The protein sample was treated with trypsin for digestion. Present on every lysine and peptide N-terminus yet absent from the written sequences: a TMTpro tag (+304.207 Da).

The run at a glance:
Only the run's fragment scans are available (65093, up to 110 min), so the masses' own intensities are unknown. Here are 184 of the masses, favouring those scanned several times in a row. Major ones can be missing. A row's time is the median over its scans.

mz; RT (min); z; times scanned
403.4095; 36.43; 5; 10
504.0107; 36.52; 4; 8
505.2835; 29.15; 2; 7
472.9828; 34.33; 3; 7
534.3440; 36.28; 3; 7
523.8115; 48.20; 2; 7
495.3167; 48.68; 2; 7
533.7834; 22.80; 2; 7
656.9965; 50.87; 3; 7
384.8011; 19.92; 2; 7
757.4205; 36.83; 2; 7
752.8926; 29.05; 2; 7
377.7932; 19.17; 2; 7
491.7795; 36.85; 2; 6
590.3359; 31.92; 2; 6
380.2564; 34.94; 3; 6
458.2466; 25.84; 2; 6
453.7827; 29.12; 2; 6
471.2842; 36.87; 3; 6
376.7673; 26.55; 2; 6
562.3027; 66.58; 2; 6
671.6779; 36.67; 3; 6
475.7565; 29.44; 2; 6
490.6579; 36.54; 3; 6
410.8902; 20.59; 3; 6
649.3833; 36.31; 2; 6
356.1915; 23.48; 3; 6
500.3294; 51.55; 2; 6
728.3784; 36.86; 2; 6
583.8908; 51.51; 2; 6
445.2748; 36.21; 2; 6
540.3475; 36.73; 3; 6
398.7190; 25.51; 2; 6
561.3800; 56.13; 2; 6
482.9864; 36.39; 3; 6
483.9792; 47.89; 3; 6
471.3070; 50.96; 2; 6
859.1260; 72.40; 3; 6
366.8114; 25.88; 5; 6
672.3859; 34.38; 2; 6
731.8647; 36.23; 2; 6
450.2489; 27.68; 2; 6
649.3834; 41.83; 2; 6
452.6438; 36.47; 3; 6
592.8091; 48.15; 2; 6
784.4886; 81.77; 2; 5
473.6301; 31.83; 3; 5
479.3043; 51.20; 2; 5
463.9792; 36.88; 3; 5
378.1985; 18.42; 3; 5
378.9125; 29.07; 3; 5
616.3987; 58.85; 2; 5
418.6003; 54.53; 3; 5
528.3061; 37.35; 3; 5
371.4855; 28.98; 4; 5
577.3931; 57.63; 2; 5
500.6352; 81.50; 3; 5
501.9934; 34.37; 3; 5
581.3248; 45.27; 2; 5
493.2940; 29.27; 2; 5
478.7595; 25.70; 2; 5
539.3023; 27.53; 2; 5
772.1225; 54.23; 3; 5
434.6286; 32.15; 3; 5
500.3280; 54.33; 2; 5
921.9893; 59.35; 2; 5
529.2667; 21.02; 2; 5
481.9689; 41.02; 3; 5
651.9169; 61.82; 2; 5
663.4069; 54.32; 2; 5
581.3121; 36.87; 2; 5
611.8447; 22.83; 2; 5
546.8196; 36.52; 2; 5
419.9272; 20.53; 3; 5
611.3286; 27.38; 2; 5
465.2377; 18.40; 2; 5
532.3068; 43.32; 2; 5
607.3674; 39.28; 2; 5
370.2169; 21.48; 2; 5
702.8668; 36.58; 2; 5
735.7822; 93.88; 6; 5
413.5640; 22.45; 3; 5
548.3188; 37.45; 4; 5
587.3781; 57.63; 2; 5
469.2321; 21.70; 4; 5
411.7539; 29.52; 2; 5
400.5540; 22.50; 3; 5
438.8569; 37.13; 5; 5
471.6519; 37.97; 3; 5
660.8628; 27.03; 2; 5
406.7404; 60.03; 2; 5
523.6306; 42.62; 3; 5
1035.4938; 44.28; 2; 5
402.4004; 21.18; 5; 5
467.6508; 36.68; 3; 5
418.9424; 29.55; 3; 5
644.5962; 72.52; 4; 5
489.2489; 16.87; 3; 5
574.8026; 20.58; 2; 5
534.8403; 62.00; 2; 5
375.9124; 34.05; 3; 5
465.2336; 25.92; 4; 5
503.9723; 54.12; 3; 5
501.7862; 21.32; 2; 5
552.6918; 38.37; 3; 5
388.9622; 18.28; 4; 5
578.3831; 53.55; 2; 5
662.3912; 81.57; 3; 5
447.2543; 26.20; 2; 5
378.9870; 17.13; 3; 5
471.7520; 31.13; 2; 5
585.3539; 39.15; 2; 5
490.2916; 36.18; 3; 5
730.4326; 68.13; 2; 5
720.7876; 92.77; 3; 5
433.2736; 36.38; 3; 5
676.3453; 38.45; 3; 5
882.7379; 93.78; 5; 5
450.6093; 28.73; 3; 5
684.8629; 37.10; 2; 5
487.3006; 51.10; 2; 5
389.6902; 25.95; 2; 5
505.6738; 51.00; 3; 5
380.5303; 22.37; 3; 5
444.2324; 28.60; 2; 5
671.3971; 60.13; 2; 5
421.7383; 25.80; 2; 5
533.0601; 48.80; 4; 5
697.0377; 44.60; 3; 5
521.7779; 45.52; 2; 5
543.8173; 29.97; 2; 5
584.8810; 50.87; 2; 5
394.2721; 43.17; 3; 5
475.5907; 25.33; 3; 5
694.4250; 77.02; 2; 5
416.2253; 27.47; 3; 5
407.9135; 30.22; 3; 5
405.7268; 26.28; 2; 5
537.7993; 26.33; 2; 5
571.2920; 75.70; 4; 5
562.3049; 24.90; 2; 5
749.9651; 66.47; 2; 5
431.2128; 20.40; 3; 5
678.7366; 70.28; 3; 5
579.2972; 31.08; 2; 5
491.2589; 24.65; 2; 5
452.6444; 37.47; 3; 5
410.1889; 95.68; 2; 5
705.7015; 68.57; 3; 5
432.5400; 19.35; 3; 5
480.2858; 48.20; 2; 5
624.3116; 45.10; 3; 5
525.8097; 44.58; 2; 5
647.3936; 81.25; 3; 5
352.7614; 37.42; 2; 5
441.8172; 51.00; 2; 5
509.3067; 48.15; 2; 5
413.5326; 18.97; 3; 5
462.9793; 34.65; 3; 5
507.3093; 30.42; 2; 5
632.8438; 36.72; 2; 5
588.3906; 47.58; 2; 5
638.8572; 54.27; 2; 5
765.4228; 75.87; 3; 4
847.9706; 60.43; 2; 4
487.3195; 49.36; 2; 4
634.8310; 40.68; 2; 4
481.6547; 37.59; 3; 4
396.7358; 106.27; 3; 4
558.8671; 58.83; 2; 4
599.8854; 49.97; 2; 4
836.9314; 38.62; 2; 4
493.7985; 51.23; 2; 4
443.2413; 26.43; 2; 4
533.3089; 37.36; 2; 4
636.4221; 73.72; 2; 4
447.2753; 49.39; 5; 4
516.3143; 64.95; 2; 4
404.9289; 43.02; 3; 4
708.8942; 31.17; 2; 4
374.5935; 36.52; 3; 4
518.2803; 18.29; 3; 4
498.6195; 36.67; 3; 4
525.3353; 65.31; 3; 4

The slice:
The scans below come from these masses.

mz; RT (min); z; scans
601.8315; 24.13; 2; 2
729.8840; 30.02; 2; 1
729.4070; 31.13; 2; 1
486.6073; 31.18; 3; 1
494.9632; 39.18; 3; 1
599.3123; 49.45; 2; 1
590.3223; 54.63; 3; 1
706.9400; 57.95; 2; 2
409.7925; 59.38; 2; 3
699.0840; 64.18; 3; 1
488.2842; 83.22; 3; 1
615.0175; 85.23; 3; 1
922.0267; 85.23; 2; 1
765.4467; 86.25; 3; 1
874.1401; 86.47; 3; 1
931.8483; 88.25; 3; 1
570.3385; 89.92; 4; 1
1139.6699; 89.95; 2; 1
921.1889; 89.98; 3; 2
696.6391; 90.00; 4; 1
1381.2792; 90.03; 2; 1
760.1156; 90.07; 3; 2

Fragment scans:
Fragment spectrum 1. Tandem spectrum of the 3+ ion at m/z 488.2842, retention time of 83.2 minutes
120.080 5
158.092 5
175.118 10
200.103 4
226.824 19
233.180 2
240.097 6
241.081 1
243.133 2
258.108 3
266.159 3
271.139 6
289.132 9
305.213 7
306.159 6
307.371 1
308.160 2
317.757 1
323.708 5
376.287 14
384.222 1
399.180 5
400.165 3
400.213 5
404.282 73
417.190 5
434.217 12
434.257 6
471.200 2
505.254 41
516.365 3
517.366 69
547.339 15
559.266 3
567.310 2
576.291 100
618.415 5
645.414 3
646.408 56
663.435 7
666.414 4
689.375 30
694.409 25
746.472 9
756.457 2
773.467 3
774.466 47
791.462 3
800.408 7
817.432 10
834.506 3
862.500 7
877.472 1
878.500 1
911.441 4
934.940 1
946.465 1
Interpreted peaks:
mz,ion
175.118,y1 +R
306.159,y2 +M
434.217,y3 +Q
505.254,y4 +A
576.291,y5 +A
689.375,y6 +I
817.432,y7 +Q
404.282,b1 +V
517.366,b2 +L
646.408,b3 +E
774.466,b4 +Q
158.092,y1-NH3
289.132,y2-NH3
417.190,y3-NH3
559.266,y5-NH3
800.408,y7-NH3
756.457,b4-H2O
376.287,a1
618.415,a3
746.472,a4
200.103,AQ internal
240.097,EQ-H2O internal
243.133,LE internal
258.108,EQ internal
271.139,AAQ internal
384.222,QIAA internal
305.213,intact tag
Likeliest peptide: VLEQIAAQMR
Certainty: 99%

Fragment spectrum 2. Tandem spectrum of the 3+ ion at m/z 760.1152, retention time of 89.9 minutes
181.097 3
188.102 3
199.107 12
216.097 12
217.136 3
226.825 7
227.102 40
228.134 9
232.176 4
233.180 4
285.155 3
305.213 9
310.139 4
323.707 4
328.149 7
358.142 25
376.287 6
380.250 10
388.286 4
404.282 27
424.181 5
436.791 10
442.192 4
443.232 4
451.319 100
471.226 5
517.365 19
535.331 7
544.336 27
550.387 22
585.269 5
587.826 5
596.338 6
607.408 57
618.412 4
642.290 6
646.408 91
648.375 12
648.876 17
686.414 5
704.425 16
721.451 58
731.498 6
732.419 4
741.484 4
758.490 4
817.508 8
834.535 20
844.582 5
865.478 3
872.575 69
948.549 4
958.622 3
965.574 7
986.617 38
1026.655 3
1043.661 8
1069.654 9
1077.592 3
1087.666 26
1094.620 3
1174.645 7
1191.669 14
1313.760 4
Interpreted peaks:
mz,ion
451.319,y1 +K
550.387,y2 +V
607.408,y3 +G
721.451,y4 +N
834.535,y5 +L
965.574,y6 +M
1094.620,y7 +E
1191.669,y8 +P
596.338,y8 2+
404.282,b1 +V
517.365,b2 +L
646.408,b3 +E
872.575,b5 +LI
986.617,b6 +N
1087.666,b7 +T
1313.760,b9 +PE
704.425,y4-NH3
817.508,y5-NH3
948.549,y6-NH3
1077.592,y7-NH3
1174.645,y8-NH3
587.826,y8-NH3 2+
741.484,b4-H2O
1069.654,b7-H2O
376.287,a1
618.412,a3
844.582,a5
958.622,a6
181.097,TP-H2O internal
188.102,NT-CO internal
199.107,TP internal
216.097,NT internal
227.102,PE internal
228.134,IN internal
285.155,LNG internal
310.139,TPE-H2O internal
328.149,TPE internal
358.142,PEM internal
442.192,NTPE internal
471.226,PEML internal
585.269,PEMLN internal
642.290,PEMLNG internal
305.213,intact tag
Likeliest peptide: VLELINTPEMLNGVK
Certainty: 99%

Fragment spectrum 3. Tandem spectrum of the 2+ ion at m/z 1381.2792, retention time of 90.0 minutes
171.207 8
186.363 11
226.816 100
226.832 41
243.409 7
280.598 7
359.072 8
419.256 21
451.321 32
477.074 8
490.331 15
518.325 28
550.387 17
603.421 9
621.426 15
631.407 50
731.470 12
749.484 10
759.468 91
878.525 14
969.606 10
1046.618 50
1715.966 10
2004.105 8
Interpreted peaks:
mz,ion
451.321,y1 +K
550.387,y2 +V
621.426,y3 +A
749.484,y5 +GA
878.525,y6 +E
1046.618,y8 +PA
419.256,b1 +N
518.325,b2 +V
631.407,b3 +L
759.468,b4 +Q
969.606,b6 +PI
490.331,a2
603.421,a3
731.470,a4
Likeliest peptide: NVLQPIGWDAFGLPAEGAAVK
Certainty: 99%

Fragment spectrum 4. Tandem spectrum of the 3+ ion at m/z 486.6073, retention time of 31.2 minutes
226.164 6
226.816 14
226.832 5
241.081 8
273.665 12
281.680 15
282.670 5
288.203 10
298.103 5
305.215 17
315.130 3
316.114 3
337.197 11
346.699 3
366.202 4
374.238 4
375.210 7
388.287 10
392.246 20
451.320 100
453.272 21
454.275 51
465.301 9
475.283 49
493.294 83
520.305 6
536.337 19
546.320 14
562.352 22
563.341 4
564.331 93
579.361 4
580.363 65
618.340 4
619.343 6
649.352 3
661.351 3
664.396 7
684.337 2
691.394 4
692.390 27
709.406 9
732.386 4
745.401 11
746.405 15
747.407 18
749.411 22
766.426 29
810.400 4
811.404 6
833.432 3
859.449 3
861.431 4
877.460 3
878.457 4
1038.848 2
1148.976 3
Interpreted peaks:
mz,ion
451.320,y1 +K
226.164,y1 2+
580.363,y2 +E
709.406,y3 +E
766.426,y4 +G
392.246,b1 +S
493.294,b2 +T
564.331,b3 +A
692.390,b4 +Q
749.411,b5 +G
878.457,b6 +E
562.352,y2-H2O
563.341,y2-NH3
281.680,y2-H2O 2+
691.394,y3-H2O
877.460,y5-NH3
475.283,b2-H2O
546.320,b3-H2O
732.386,b5-NH3
861.431,b6-NH3
465.301,a2
536.337,a3
664.396,a4
298.103,GEE-H2O internal
315.130,QGE internal
316.114,GEE internal
305.215,intact tag
Likeliest peptide: STAQGEEK
Certainty: 99%

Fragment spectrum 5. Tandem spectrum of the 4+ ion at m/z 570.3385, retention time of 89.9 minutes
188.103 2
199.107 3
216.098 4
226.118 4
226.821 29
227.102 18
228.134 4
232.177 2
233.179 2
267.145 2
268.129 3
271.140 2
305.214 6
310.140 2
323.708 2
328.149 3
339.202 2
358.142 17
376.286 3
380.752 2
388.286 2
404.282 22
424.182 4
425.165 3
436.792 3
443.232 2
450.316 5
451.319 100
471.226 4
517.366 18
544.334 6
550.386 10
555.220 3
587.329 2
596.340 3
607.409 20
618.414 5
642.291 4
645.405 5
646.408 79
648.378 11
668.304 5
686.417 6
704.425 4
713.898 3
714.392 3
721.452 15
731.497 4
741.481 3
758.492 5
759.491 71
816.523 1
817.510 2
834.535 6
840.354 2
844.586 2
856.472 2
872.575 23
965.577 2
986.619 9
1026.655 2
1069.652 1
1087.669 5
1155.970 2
The same neutral mass as scan 2, at another charge and at about the same time. Recurring here: that scan's b7, y1, y2, y3, y4, y5, y6 and y8 2+.
Interpreted peaks:
mz,ion
451.319,y1 +K
550.386,y2 +V
607.409,y3 +G
721.452,y4 +N
834.535,y5 +L
965.577,y6 +M
596.340,y8 2+ +PE
404.282,b1 +V
517.366,b2 +L
646.408,b3 +E
759.491,b4 +L
872.575,b5 +I
986.619,b6 +N
1087.669,b7 +T
704.425,y4-NH3
817.510,y5-NH3
587.329,y8-H2O 2+
741.481,b4-H2O
1069.652,b7-H2O
376.286,a1
618.414,a3
731.497,a4
844.586,a5
188.103,NT-CO internal
199.107,TP internal
216.098,NT internal
227.102,PE internal
228.134,IN internal
271.140,NGV internal
310.140,TPE-H2O internal
328.149,TPE internal
358.142,PEM internal
471.226,PEML internal
642.291,PEMLNG internal
305.214,intact tag
Likeliest peptide: VLELINTPEMLNGVK
Certainty: 99%

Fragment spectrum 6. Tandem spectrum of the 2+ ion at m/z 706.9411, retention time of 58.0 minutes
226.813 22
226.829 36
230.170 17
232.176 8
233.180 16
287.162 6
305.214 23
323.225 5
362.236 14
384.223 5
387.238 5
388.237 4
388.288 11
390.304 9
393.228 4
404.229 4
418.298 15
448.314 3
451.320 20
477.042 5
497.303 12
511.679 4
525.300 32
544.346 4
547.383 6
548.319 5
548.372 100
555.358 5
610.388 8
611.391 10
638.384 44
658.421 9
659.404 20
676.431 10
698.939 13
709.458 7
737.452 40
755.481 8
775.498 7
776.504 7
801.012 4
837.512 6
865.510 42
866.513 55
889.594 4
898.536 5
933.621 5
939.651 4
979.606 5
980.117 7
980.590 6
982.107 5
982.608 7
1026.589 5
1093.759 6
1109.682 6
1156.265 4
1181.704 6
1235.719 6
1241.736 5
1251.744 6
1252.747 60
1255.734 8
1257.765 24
Interpreted peaks:
mz,ion
451.320,y1 +K
548.372,y2 +P
676.431,y3 +Q
775.498,y4 +V
362.236,b1 +G
525.300,b2 +Y
638.384,b3 +L
737.452,b4 +V
865.510,b5 +Q
658.421,y3-H2O
659.404,y3-NH3
497.303,a2
610.388,a3
709.458,a4
837.512,a5
305.214,intact tag
Likeliest peptide: GYLVQPK
Certainty: 99%

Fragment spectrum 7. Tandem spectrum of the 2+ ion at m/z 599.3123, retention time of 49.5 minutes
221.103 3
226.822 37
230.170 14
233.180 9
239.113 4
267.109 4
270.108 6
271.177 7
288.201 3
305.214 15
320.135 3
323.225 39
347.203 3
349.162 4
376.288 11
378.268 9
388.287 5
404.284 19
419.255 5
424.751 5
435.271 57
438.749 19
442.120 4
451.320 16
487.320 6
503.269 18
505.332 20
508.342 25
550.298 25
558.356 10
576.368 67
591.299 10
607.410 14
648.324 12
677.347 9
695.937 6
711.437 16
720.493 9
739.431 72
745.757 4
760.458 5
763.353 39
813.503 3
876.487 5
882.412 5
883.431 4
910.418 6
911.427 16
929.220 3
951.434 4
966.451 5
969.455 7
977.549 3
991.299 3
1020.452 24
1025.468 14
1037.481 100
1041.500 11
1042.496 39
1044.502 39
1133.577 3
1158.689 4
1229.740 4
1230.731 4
Interpreted peaks:
mz,ion
288.201,y2 +LR
435.271,y3 +F
550.298,y4 +D
419.255,b1 +N
648.324,b3 +ND
763.353,b4 +D
910.418,b5 +F
271.177,y2-NH3
305.214,intact tag
Likeliest peptide: NNDDFLR
Certainty: 90%

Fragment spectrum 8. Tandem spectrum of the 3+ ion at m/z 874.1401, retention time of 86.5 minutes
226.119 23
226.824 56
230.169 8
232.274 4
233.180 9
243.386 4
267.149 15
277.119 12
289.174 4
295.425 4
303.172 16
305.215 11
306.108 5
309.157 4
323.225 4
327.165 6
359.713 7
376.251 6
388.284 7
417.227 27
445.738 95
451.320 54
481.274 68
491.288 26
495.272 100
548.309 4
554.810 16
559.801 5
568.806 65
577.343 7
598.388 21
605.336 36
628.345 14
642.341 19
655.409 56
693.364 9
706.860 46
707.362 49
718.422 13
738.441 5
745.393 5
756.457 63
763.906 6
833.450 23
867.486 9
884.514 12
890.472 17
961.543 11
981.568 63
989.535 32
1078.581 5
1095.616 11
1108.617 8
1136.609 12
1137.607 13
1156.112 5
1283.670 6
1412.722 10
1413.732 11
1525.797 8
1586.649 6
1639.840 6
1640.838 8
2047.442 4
Interpreted peaks:
mz,ion
451.320,y1 +K
598.388,y2 +F
655.409,y3 +G
756.457,y4 +T
884.514,y5 +Q
981.568,y6 +P
491.288,y6 2+
1095.616,y7 +N
548.309,y7 2+
605.336,b2 +YH
303.172,b2 2+
718.422,b3 +L
359.713,b3 2+
833.450,b4 +N[Deamidated]
417.227,b4 2+
890.472,b5 +G
445.738,b5 2+
989.535,b6 +V
495.272,b6 2+
1136.609,b7 +F
568.806,b7 2+
1283.670,b8 +F
642.341,b8 2+
1412.722,b9 +E
706.860,b9 2+
1525.797,b10 +L
1639.840,b11 +N
738.441,y4-H2O
867.486,y5-NH3
1078.581,y7-NH3
559.801,b7-H2O 2+
577.343,a2
961.543,a6
1108.617,a7
226.119,PQ internal
277.119,FE internal
309.157,PQT-H2O internal
327.165,PQT internal
305.215,intact tag
707.362,b9 2+ M+1
1137.607,b7 M+1
1413.732,b9 M+1
1640.838,b11 M+1
Likeliest peptide: YHLN[Deamidated]GVFFELNPQTGFK
Certainty: 99%

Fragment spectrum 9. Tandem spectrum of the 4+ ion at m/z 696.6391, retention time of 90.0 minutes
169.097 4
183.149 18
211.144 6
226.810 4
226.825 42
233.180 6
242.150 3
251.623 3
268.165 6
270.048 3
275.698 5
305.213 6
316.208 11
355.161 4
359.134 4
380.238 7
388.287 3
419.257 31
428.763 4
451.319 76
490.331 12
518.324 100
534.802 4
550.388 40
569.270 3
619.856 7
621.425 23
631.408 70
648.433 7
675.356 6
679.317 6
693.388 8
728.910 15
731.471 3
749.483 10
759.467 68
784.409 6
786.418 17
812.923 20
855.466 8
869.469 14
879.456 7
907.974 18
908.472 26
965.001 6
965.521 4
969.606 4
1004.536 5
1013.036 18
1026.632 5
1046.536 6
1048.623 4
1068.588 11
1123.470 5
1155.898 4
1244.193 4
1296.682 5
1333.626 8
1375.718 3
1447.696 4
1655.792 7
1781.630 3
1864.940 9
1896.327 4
Compared with scan 3, this peptide measures about 21.98 Da heavier. Recurring here: scan 3's b2, b3, b4, b6, y1, y2, y3 and y5. Shifted by that mass: that scan's y8 to 1068.588.
Interpreted peaks:
mz,ion
451.319,y1 +K
550.388,y2 +V
275.698,y2 2+
621.425,y3 +A
749.483,y5 +GA
1068.588,y8 +PAE[Cation:Na]
534.802,y8 2+
619.856,y10 2+ +GL
693.388,y11 2+ +F
728.910,y12 2+ +A
786.418,y13 2+ +D
879.456,y14 2+ +W
907.974,y15 2+ +G
1013.036,y17 2+ +PI
419.257,b1 +N
518.324,b2 +V
631.408,b3 +L
759.467,b4 +Q
969.606,b6 +PI
1026.632,b7 +G
1004.536,y17-NH3 2+
490.331,a2
731.471,a4
169.097,PA internal
183.149,PI-CO internal
211.144,PI internal
242.150,LQ internal
268.165,PIG internal
359.134,GWD internal
569.270,PIGWD internal
305.213,intact tag
908.472,y15 2+ M+1
Likeliest peptide: NVLQPIGWDAFGLPAEGAAVK with a sodium ion in place of a proton (+21.982 Da) (unlocalised)
Certainty: 90%

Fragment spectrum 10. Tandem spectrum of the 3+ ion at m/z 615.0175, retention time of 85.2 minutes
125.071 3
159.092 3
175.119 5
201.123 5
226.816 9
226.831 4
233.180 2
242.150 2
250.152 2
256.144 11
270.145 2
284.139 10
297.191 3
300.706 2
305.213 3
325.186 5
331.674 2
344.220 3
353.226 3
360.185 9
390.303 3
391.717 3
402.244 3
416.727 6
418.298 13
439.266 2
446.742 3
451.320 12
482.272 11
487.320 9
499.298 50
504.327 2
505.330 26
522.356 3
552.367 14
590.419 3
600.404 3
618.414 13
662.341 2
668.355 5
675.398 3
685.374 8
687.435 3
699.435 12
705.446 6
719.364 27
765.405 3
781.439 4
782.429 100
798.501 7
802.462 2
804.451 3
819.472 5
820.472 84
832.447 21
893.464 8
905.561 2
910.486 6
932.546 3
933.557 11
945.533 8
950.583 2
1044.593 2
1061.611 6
Interpreted peaks:
mz,ion
175.119,y1 +R
402.244,y4 +AGV
499.298,y5 +P
250.152,y5 2+
685.374,y6 +W
782.429,y7 +P
391.717,y7 2+
910.486,y8 +Q
418.298,b1 +L
505.330,b2 +S
618.414,b3 +L
705.446,b4 +S
820.472,b5 +D
933.557,b6 +L
1061.611,b7 +Q
482.272,y5-NH3
668.355,y6-NH3
765.405,y7-NH3
893.464,y8-NH3
487.320,b2-H2O
600.404,b3-H2O
687.435,b4-H2O
802.462,b5-H2O
1044.593,b7-NH3
390.303,a1
590.419,a3
905.561,a6
201.123,SL internal
242.150,LQ internal
256.144,PW-CO internal
284.139,PW internal
325.186,PAGV internal
159.092,imm W
305.213,intact tag
Likeliest peptide: LSLSDLQPWPAGVR
Certainty: 99%
Further peaks fit a co-eluting peptide: ADGNGLLVVFTK (3+), giving y1 451.320, y2 552.367, b4 662.341, y3 699.435, b5 719.364, y4 798.501, b6 832.447, b7 945.533

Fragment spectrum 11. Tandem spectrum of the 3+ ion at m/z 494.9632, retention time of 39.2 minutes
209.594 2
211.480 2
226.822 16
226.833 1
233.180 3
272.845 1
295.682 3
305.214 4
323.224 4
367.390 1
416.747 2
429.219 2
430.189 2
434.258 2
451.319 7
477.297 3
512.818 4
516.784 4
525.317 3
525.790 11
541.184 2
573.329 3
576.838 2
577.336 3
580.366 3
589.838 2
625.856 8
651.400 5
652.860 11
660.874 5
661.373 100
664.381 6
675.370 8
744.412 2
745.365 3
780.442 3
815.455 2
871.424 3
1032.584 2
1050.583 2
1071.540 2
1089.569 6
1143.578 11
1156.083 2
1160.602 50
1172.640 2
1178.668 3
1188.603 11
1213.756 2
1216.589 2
Interpreted peaks:
mz,ion
451.319,y1 +K
580.366,y2 +E
651.400,y3 +A
780.442,y4 +E
525.317,y6 2+ +RL
434.258,b1 +E
295.682,b2 2+ +R
416.747,b4 2+ +LE
516.784,b6 2+ +AE
573.329,b2-NH3
815.455,b4-NH3
305.214,intact tag
Likeliest peptide: ERLEAEK
Certainty: 85%

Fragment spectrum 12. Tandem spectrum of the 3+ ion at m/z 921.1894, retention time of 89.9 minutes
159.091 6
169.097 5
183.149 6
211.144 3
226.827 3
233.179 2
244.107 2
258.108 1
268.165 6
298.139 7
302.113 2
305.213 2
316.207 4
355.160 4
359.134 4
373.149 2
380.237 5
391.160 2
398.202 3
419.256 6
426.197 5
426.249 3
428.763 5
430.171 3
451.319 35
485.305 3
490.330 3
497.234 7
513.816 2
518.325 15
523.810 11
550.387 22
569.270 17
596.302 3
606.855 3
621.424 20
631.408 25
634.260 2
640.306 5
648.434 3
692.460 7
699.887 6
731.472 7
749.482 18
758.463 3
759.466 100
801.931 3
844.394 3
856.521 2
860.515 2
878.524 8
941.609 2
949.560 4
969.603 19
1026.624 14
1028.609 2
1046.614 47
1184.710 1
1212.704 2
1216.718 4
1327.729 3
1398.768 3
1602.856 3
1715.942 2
Same neutral mass as scan 3, at another charge and at about the same time. The peaks in common include that scan's b4, b6, y1, y2, y3, y5, y6 and y8.
Interpreted peaks:
mz,ion
451.319,y1 +K
550.387,y2 +V
621.424,y3 +A
692.460,y4 +A
749.482,y5 +G
878.524,y6 +E
949.560,y7 +A
1046.614,y8 +P
523.810,y8 2+
1216.718,y10 +GL
419.256,b1 +N
518.325,b2 +V
631.408,b3 +L
759.466,b4 +Q
856.521,b5 +P
969.603,b6 +I
1026.624,b7 +G
1212.704,b8 +W
1327.729,b9 +D
1398.768,b10 +A
1602.856,b12 +FG
1715.942,b13 +L
860.515,y6-H2O
1028.609,y8-H2O
490.330,a2
731.472,a4
941.609,a6
1184.710,a8
169.097,PA internal
183.149,PI-CO internal
211.144,PI internal
244.107,GW internal
258.108,AEG internal
268.165,PIG internal
298.139,PAE internal
302.113,WD internal
355.160,PAEG internal
359.134,GWD internal
373.149,WDA internal
391.160,DAFG internal
426.197,PAEGA internal
430.171,GWDA internal
497.234,PAEGAA internal
569.270,PIGWD internal
640.306,PIGWDA internal
159.091,imm W
305.213,intact tag
Likeliest peptide: NVLQPIGWDAFGLPAEGAAVK
Certainty: 99%

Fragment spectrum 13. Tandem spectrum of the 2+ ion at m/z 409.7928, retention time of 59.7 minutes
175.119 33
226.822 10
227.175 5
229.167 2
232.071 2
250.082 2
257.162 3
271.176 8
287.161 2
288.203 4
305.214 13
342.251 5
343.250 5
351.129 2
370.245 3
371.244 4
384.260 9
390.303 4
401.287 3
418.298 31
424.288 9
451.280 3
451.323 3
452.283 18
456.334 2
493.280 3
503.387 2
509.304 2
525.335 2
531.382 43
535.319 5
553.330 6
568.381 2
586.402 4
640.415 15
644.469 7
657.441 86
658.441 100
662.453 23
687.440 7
Interpreted peaks: -
Likeliest peptide: none found

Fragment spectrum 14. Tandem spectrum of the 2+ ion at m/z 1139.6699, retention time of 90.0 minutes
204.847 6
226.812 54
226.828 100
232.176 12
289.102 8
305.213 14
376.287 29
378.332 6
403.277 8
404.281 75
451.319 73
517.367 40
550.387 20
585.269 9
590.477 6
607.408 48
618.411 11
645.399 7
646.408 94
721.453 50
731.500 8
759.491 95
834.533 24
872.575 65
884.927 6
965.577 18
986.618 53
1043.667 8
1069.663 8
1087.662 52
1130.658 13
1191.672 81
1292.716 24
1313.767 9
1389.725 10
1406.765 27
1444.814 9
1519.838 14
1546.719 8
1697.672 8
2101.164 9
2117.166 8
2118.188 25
The same neutral mass as scan 5, at another charge and at about the same time. Recurring here: scan 5's b6, b7, y1, y2, y3, y4, y5 and y6.
Interpreted peaks:
mz,ion
451.319,y1 +K
550.387,y2 +V
607.408,y3 +G
721.453,y4 +N
834.533,y5 +L
965.577,y6 +M
1191.672,y8 +PE
1292.716,y9 +T
1406.765,y10 +N
1519.838,y11 +I
404.281,b1 +V
517.367,b2 +L
646.408,b3 +E
759.491,b4 +L
872.575,b5 +I
986.618,b6 +N
1087.662,b7 +T
1313.767,b9 +PE
1444.814,b10 +M
1389.725,y10-NH3
1069.663,b7-H2O
376.287,a1
618.411,a3
731.500,a4
1130.658,parent-H2O 2+
585.269,PEMLN internal
305.213,intact tag
Likeliest peptide: VLELINTPEMLNGVK
Certainty: 99%

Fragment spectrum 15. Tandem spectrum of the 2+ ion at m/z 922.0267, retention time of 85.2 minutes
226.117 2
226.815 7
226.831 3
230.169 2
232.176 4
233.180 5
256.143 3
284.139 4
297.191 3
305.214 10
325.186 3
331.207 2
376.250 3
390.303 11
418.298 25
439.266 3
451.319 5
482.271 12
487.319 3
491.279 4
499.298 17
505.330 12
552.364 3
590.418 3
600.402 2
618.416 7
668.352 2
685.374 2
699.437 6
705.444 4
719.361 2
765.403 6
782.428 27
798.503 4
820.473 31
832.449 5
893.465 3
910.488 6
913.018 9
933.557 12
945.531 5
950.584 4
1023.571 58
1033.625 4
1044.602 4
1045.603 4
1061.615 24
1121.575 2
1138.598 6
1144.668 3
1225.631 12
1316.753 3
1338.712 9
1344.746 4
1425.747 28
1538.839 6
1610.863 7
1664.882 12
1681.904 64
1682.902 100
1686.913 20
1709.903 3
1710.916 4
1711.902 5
The same neutral mass as scan 10, in a different charge state and at about the same time. The peaks in common include scan 10's b4, b5, b6, b7, y5, y6, y7 and y8.
Interpreted peaks:
mz,ion
331.207,y3 +GVR
499.298,y5 +PA
685.374,y6 +W
782.428,y7 +P
910.488,y8 +Q
1023.571,y9 +L
1138.598,y10 +D
1225.631,y11 +S
1338.712,y12 +L
1425.747,y13 +S
418.298,b1 +L
505.330,b2 +S
618.416,b3 +L
705.444,b4 +S
820.473,b5 +D
933.557,b6 +L
1061.615,b7 +Q
1344.746,b9 +PW
482.271,y5-NH3
668.352,y6-NH3
765.403,y7-NH3
893.465,y8-NH3
1121.575,y10-NH3
487.319,b2-H2O
600.402,b3-H2O
390.303,a1
590.418,a3
1033.625,a7
1316.753,a9
913.018,parent-H2O 2+
226.117,QP internal
256.143,PW-CO internal
284.139,PW internal
325.186,PAGV internal
305.214,intact tag
Likeliest peptide: LSLSDLQPWPAGVR
Certainty: 99%
Further peaks fit a co-eluting peptide: ADGNGLLVVFTK (2+), giving y1 451.319, b2 491.279, y2 552.364, y3 699.437, b5 719.361, y4 798.503, b6 832.449, b7 945.531, b8 1044.602

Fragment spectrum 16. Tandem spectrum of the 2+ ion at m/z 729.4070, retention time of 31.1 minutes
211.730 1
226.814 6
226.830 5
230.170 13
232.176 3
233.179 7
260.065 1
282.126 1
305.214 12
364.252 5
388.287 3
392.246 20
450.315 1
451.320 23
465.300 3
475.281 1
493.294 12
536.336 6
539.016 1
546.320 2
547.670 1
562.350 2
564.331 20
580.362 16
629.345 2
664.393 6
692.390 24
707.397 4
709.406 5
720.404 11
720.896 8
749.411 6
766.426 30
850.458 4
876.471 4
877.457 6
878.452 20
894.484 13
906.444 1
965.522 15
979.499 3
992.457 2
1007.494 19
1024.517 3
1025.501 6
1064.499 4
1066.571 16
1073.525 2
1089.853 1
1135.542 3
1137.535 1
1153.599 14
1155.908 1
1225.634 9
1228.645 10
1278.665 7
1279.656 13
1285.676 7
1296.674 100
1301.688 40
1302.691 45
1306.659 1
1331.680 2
Same neutral mass as scan 4, in a different charge state and at about the same time. The peaks in common include that scan's b3, b4, b5, b6, y1, y2, y3 and y4.
Interpreted peaks:
mz,ion
451.320,y1 +K
580.362,y2 +E
709.406,y3 +E
766.426,y4 +G
894.484,y5 +Q
965.522,y6 +A
1066.571,y7 +T
392.246,b1 +S
493.294,b2 +T
564.331,b3 +A
692.390,b4 +Q
749.411,b5 +G
878.452,b6 +E
1007.494,b7 +E
562.350,y2-H2O
876.471,y5-H2O
877.457,y5-NH3
475.281,b2-H2O
546.320,b3-H2O
364.252,a1
465.300,a2
536.336,a3
664.393,a4
850.458,a6
979.499,a7
720.404,parent-H2O 2+
720.896,parent-NH3 2+
305.214,intact tag
Likeliest peptide: STAQGEEK
Certainty: 99%

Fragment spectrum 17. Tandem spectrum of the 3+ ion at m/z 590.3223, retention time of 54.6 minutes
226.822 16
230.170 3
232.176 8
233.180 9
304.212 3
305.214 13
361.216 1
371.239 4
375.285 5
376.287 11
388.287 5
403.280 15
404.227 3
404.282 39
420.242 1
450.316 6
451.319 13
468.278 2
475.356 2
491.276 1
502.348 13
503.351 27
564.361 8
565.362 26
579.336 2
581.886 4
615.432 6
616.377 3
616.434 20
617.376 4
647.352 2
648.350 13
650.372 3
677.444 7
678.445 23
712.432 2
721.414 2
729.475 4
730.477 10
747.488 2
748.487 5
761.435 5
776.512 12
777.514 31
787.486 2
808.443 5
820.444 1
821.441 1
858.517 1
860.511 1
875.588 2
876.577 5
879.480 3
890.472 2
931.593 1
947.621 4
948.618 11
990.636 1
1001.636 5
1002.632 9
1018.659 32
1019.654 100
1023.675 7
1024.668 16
Interpreted peaks:
mz,ion
371.239,y3 +PVR
579.336,y5 +AH
650.372,y6 +A
721.414,y7 +A
808.443,y8 +S
879.480,y9 +A
420.242,b1 +D
648.350,b3 +LD
761.435,b4 +L
890.472,b5 +E
491.276,y4-NH3
305.214,intact tag
Likeliest peptide: DLDLEASAAAHPVR
Certainty: 90%

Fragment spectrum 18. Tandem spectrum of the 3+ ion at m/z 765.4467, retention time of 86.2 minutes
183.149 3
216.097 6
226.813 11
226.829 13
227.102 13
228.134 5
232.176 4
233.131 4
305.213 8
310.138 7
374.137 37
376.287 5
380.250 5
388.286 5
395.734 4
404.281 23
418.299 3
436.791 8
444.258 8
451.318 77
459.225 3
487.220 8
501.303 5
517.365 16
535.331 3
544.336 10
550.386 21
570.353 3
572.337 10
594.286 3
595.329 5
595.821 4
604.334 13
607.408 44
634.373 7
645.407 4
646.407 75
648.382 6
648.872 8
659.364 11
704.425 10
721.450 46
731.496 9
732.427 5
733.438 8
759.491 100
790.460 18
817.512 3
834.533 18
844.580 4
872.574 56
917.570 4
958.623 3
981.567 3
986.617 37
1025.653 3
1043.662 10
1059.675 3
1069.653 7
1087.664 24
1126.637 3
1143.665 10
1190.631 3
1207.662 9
Against scan 14, the neutral mass is about 15.99 Da heavier. The peaks in common include scan 14's b5, b6, b7, y1, y2, y3, y4 and y5. Shifted by that mass: scan 14's y6 to 981.567, y8 to 1207.662.
Interpreted peaks:
mz,ion
451.318,y1 +K
550.386,y2 +V
607.408,y3 +G
721.450,y4 +N
834.533,y5 +L
981.567,y6 +M[Oxidation]
1207.662,y8 +PE
604.334,y8 2+
404.281,b1 +V
517.365,b2 +L
646.407,b3 +E
759.491,b4 +L
872.574,b5 +I
986.617,b6 +N
1087.664,b7 +T
704.425,y4-NH3
817.512,y5-NH3
917.570,y6-CH4SO
1143.665,y8-CH4SO
1190.631,y8-NH3
572.337,y8-CH4SO 2+
595.329,y8-H2O 2+
595.821,y8-NH3 2+
1069.653,b7-H2O
376.287,a1
731.496,a4
844.580,a5
958.623,a6
1059.675,a7
216.097,NT internal
227.102,PE internal
228.134,IN internal
374.137,PEM[Oxidation] internal
487.220,PEM[Oxidation]L internal
305.213,intact tag
Likeliest peptide: VLELINTPEM[Oxidation]LNGVK
Certainty: 99%

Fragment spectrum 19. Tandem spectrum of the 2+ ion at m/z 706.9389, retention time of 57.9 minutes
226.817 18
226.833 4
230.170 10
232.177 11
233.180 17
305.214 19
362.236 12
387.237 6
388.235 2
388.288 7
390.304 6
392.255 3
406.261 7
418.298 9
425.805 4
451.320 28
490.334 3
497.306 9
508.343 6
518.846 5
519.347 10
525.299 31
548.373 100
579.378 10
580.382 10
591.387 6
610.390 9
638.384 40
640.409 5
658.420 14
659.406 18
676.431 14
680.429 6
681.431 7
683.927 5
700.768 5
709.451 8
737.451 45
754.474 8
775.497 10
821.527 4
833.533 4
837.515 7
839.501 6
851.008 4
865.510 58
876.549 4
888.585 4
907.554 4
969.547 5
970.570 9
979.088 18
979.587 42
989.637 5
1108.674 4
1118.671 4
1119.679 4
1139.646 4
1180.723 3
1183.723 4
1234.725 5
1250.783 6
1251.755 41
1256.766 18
Same precursor as scan 6 and at about the same time. Recurring here: scan 6's b2, b3, b4, b5, y1, y2, y3 and y4.
Interpreted peaks:
mz,ion
451.320,y1 +K
548.373,y2 +P
676.431,y3 +Q
775.497,y4 +V
888.585,y5 +L
362.236,b1 +G
525.299,b2 +Y
638.384,b3 +L
737.451,b4 +V
865.510,b5 +Q
658.420,y3-H2O
659.406,y3-NH3
497.306,a2
610.390,a3
837.515,a5
305.214,intact tag
Likeliest peptide: GYLVQPK
Certainty: 99%

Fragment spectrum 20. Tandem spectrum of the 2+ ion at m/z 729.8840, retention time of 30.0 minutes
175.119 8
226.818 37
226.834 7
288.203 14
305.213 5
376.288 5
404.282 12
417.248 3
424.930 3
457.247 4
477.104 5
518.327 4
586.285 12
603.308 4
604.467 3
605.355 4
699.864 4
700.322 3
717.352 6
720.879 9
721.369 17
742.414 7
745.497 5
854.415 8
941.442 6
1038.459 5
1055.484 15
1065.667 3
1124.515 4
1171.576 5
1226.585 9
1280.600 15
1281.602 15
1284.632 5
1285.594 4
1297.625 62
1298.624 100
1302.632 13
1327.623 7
Interpreted peaks:
mz,ion
175.119,y1 +R
288.203,y2 +L
417.248,y3 +E
603.308,y5 +GE
717.352,y6 +N
854.415,y7 +H
941.442,y8 +S
1055.484,y9 +N
404.282,b1 +V
518.327,b2 +N
605.355,b3 +S
742.414,b4 +H
457.247,b6 2+ +NG
1171.576,b8 +EE
586.285,b8 2+
1284.632,b9 +L
700.322,y6-NH3
1038.459,y9-NH3
376.288,a1
720.879,parent-H2O 2+
721.369,parent-NH3 2+
305.213,intact tag
Likeliest peptide: VNSHNGEELR
Certainty: 99%

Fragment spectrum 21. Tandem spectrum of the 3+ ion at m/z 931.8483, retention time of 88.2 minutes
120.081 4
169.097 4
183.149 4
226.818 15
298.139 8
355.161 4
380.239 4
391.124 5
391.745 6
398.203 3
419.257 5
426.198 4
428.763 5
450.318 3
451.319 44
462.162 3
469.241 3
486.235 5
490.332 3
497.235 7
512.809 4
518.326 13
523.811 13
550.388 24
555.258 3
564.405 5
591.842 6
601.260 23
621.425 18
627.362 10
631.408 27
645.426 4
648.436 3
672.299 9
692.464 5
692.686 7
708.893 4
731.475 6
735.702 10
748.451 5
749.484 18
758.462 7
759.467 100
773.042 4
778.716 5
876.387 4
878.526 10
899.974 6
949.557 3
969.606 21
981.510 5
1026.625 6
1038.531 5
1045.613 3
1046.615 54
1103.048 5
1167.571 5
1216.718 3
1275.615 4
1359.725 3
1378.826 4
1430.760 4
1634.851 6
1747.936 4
Relative to scan 12, this peptide measures about 31.98 Da heavier. Recurring here: scan 12's y3, y4, y5, y6, y7, y8, y8 2+ and y10. Moved by the same mass: scan 12's b9 to 1359.725, b10 to 1430.760, b12 to 1634.851, b13 to 1747.936.
Interpreted peaks:
mz,ion
451.319,y1 +K
550.388,y2 +V
621.425,y3 +A
692.464,y4 +A
749.484,y5 +G
878.526,y6 +E
949.557,y7 +A
1046.615,y8 +P
523.811,y8 2+
1216.718,y10 +GL
419.257,b1 +N
518.326,b2 +V
631.408,b3 +L
759.467,b4 +Q
969.606,b6 +PI
1026.625,b7 +G
1359.725,b9 +W[Dioxidation]D
1430.760,b10 +A
1634.851,b12 +FG
1747.936,b13 +L
490.332,a2
731.475,a4
169.097,PA internal
298.139,PAE internal
355.161,PAEG internal
391.124,GW[Dioxidation]D internal
426.198,PAEGA internal
462.162,GW[Dioxidation]DA internal
486.235,PIGW[Dioxidation] internal
497.235,PAEGAA internal
601.260,PIGW[Dioxidation]D internal
672.299,PIGW[Dioxidation]DA internal
120.081,imm F
Likeliest peptide: NVLQPIGW[Dioxidation]DAFGLPAEGAAVK
Certainty: 90%

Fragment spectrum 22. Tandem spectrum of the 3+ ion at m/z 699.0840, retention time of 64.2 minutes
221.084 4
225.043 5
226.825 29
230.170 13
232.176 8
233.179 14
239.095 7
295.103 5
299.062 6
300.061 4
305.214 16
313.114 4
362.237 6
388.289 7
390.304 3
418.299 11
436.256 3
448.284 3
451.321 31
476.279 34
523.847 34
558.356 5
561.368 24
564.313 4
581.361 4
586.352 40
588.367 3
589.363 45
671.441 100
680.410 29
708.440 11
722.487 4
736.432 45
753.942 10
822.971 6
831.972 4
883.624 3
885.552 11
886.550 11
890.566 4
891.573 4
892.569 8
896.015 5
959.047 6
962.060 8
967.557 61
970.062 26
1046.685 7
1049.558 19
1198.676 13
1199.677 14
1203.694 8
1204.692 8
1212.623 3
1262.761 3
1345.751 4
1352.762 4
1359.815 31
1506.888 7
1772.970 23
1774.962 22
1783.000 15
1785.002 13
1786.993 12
Interpreted peaks:
mz,ion
451.321,y1 +K
883.624,y2 +K
1046.685,y3 +Y
523.847,y3 2+
581.361,y4 2+ +D
1262.761,y5 +T
1359.815,y6 +P
680.410,y6 2+
1506.888,y7 +F
753.942,y7 2+
362.237,b1 +G
476.279,b2 +N
589.363,b3 +I
736.432,b4 +F
1049.558,b7 +PTD
1212.623,b8 +Y
822.971,b9 2+ +K
448.284,a2
561.368,a3
708.440,a4
305.214,intact tag
Likeliest peptide: GNIFPTDYKK
Certainty: 99%

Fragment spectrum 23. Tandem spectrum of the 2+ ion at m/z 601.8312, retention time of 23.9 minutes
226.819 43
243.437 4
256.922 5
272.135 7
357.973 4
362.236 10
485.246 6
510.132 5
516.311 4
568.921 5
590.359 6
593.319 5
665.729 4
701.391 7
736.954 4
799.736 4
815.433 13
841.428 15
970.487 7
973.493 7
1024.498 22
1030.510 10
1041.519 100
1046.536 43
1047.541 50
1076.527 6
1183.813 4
Interpreted peaks:
mz,ion
841.428,y8
362.236,b1 +G
516.311,b3 +PG
701.391,b5 +GQ
815.433,b6 +N
272.135,y2-NH3
485.246,y4-NH3
593.319,parent-NH3 2+
Likeliest peptide: GPGGQNVNR
Certainty: 98%

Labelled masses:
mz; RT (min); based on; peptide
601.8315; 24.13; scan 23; GPGGQNVNR
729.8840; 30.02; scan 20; VNSHNGEELR
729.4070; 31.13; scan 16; STAQGEEK
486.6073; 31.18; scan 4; STAQGEEK
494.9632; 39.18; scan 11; ERLEAEK
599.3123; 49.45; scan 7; NNDDFLR
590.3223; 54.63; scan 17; DLDLEASAAAHPVR
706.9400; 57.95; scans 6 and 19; GYLVQPK
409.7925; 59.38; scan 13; unlabelled
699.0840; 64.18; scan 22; GNIFPTDYKK
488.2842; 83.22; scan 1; VLEQIAAQMR
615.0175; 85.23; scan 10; LSLSDLQPWPAGVR
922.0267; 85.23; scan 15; LSLSDLQPWPAGVR
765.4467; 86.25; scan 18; VLELINTPEM[Oxidation]LNGVK
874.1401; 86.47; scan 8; YHLN[Deamidated]GVFFELNPQTGFK
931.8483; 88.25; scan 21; NVLQPIGW[Dioxidation]DAFGLPAEGAAVK
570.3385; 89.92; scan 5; VLELINTPEMLNGVK
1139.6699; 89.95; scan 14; VLELINTPEMLNGVK
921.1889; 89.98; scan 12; NVLQPIGWDAFGLPAEGAAVK
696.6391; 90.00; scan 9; NVLQPIGWDAFGLPAEGAAVK with a sodium ion in place of a proton (+21.982 Da); the site is not settled
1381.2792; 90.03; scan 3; NVLQPIGWDAFGLPAEGAAVK
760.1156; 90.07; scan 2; VLELINTPEMLNGVK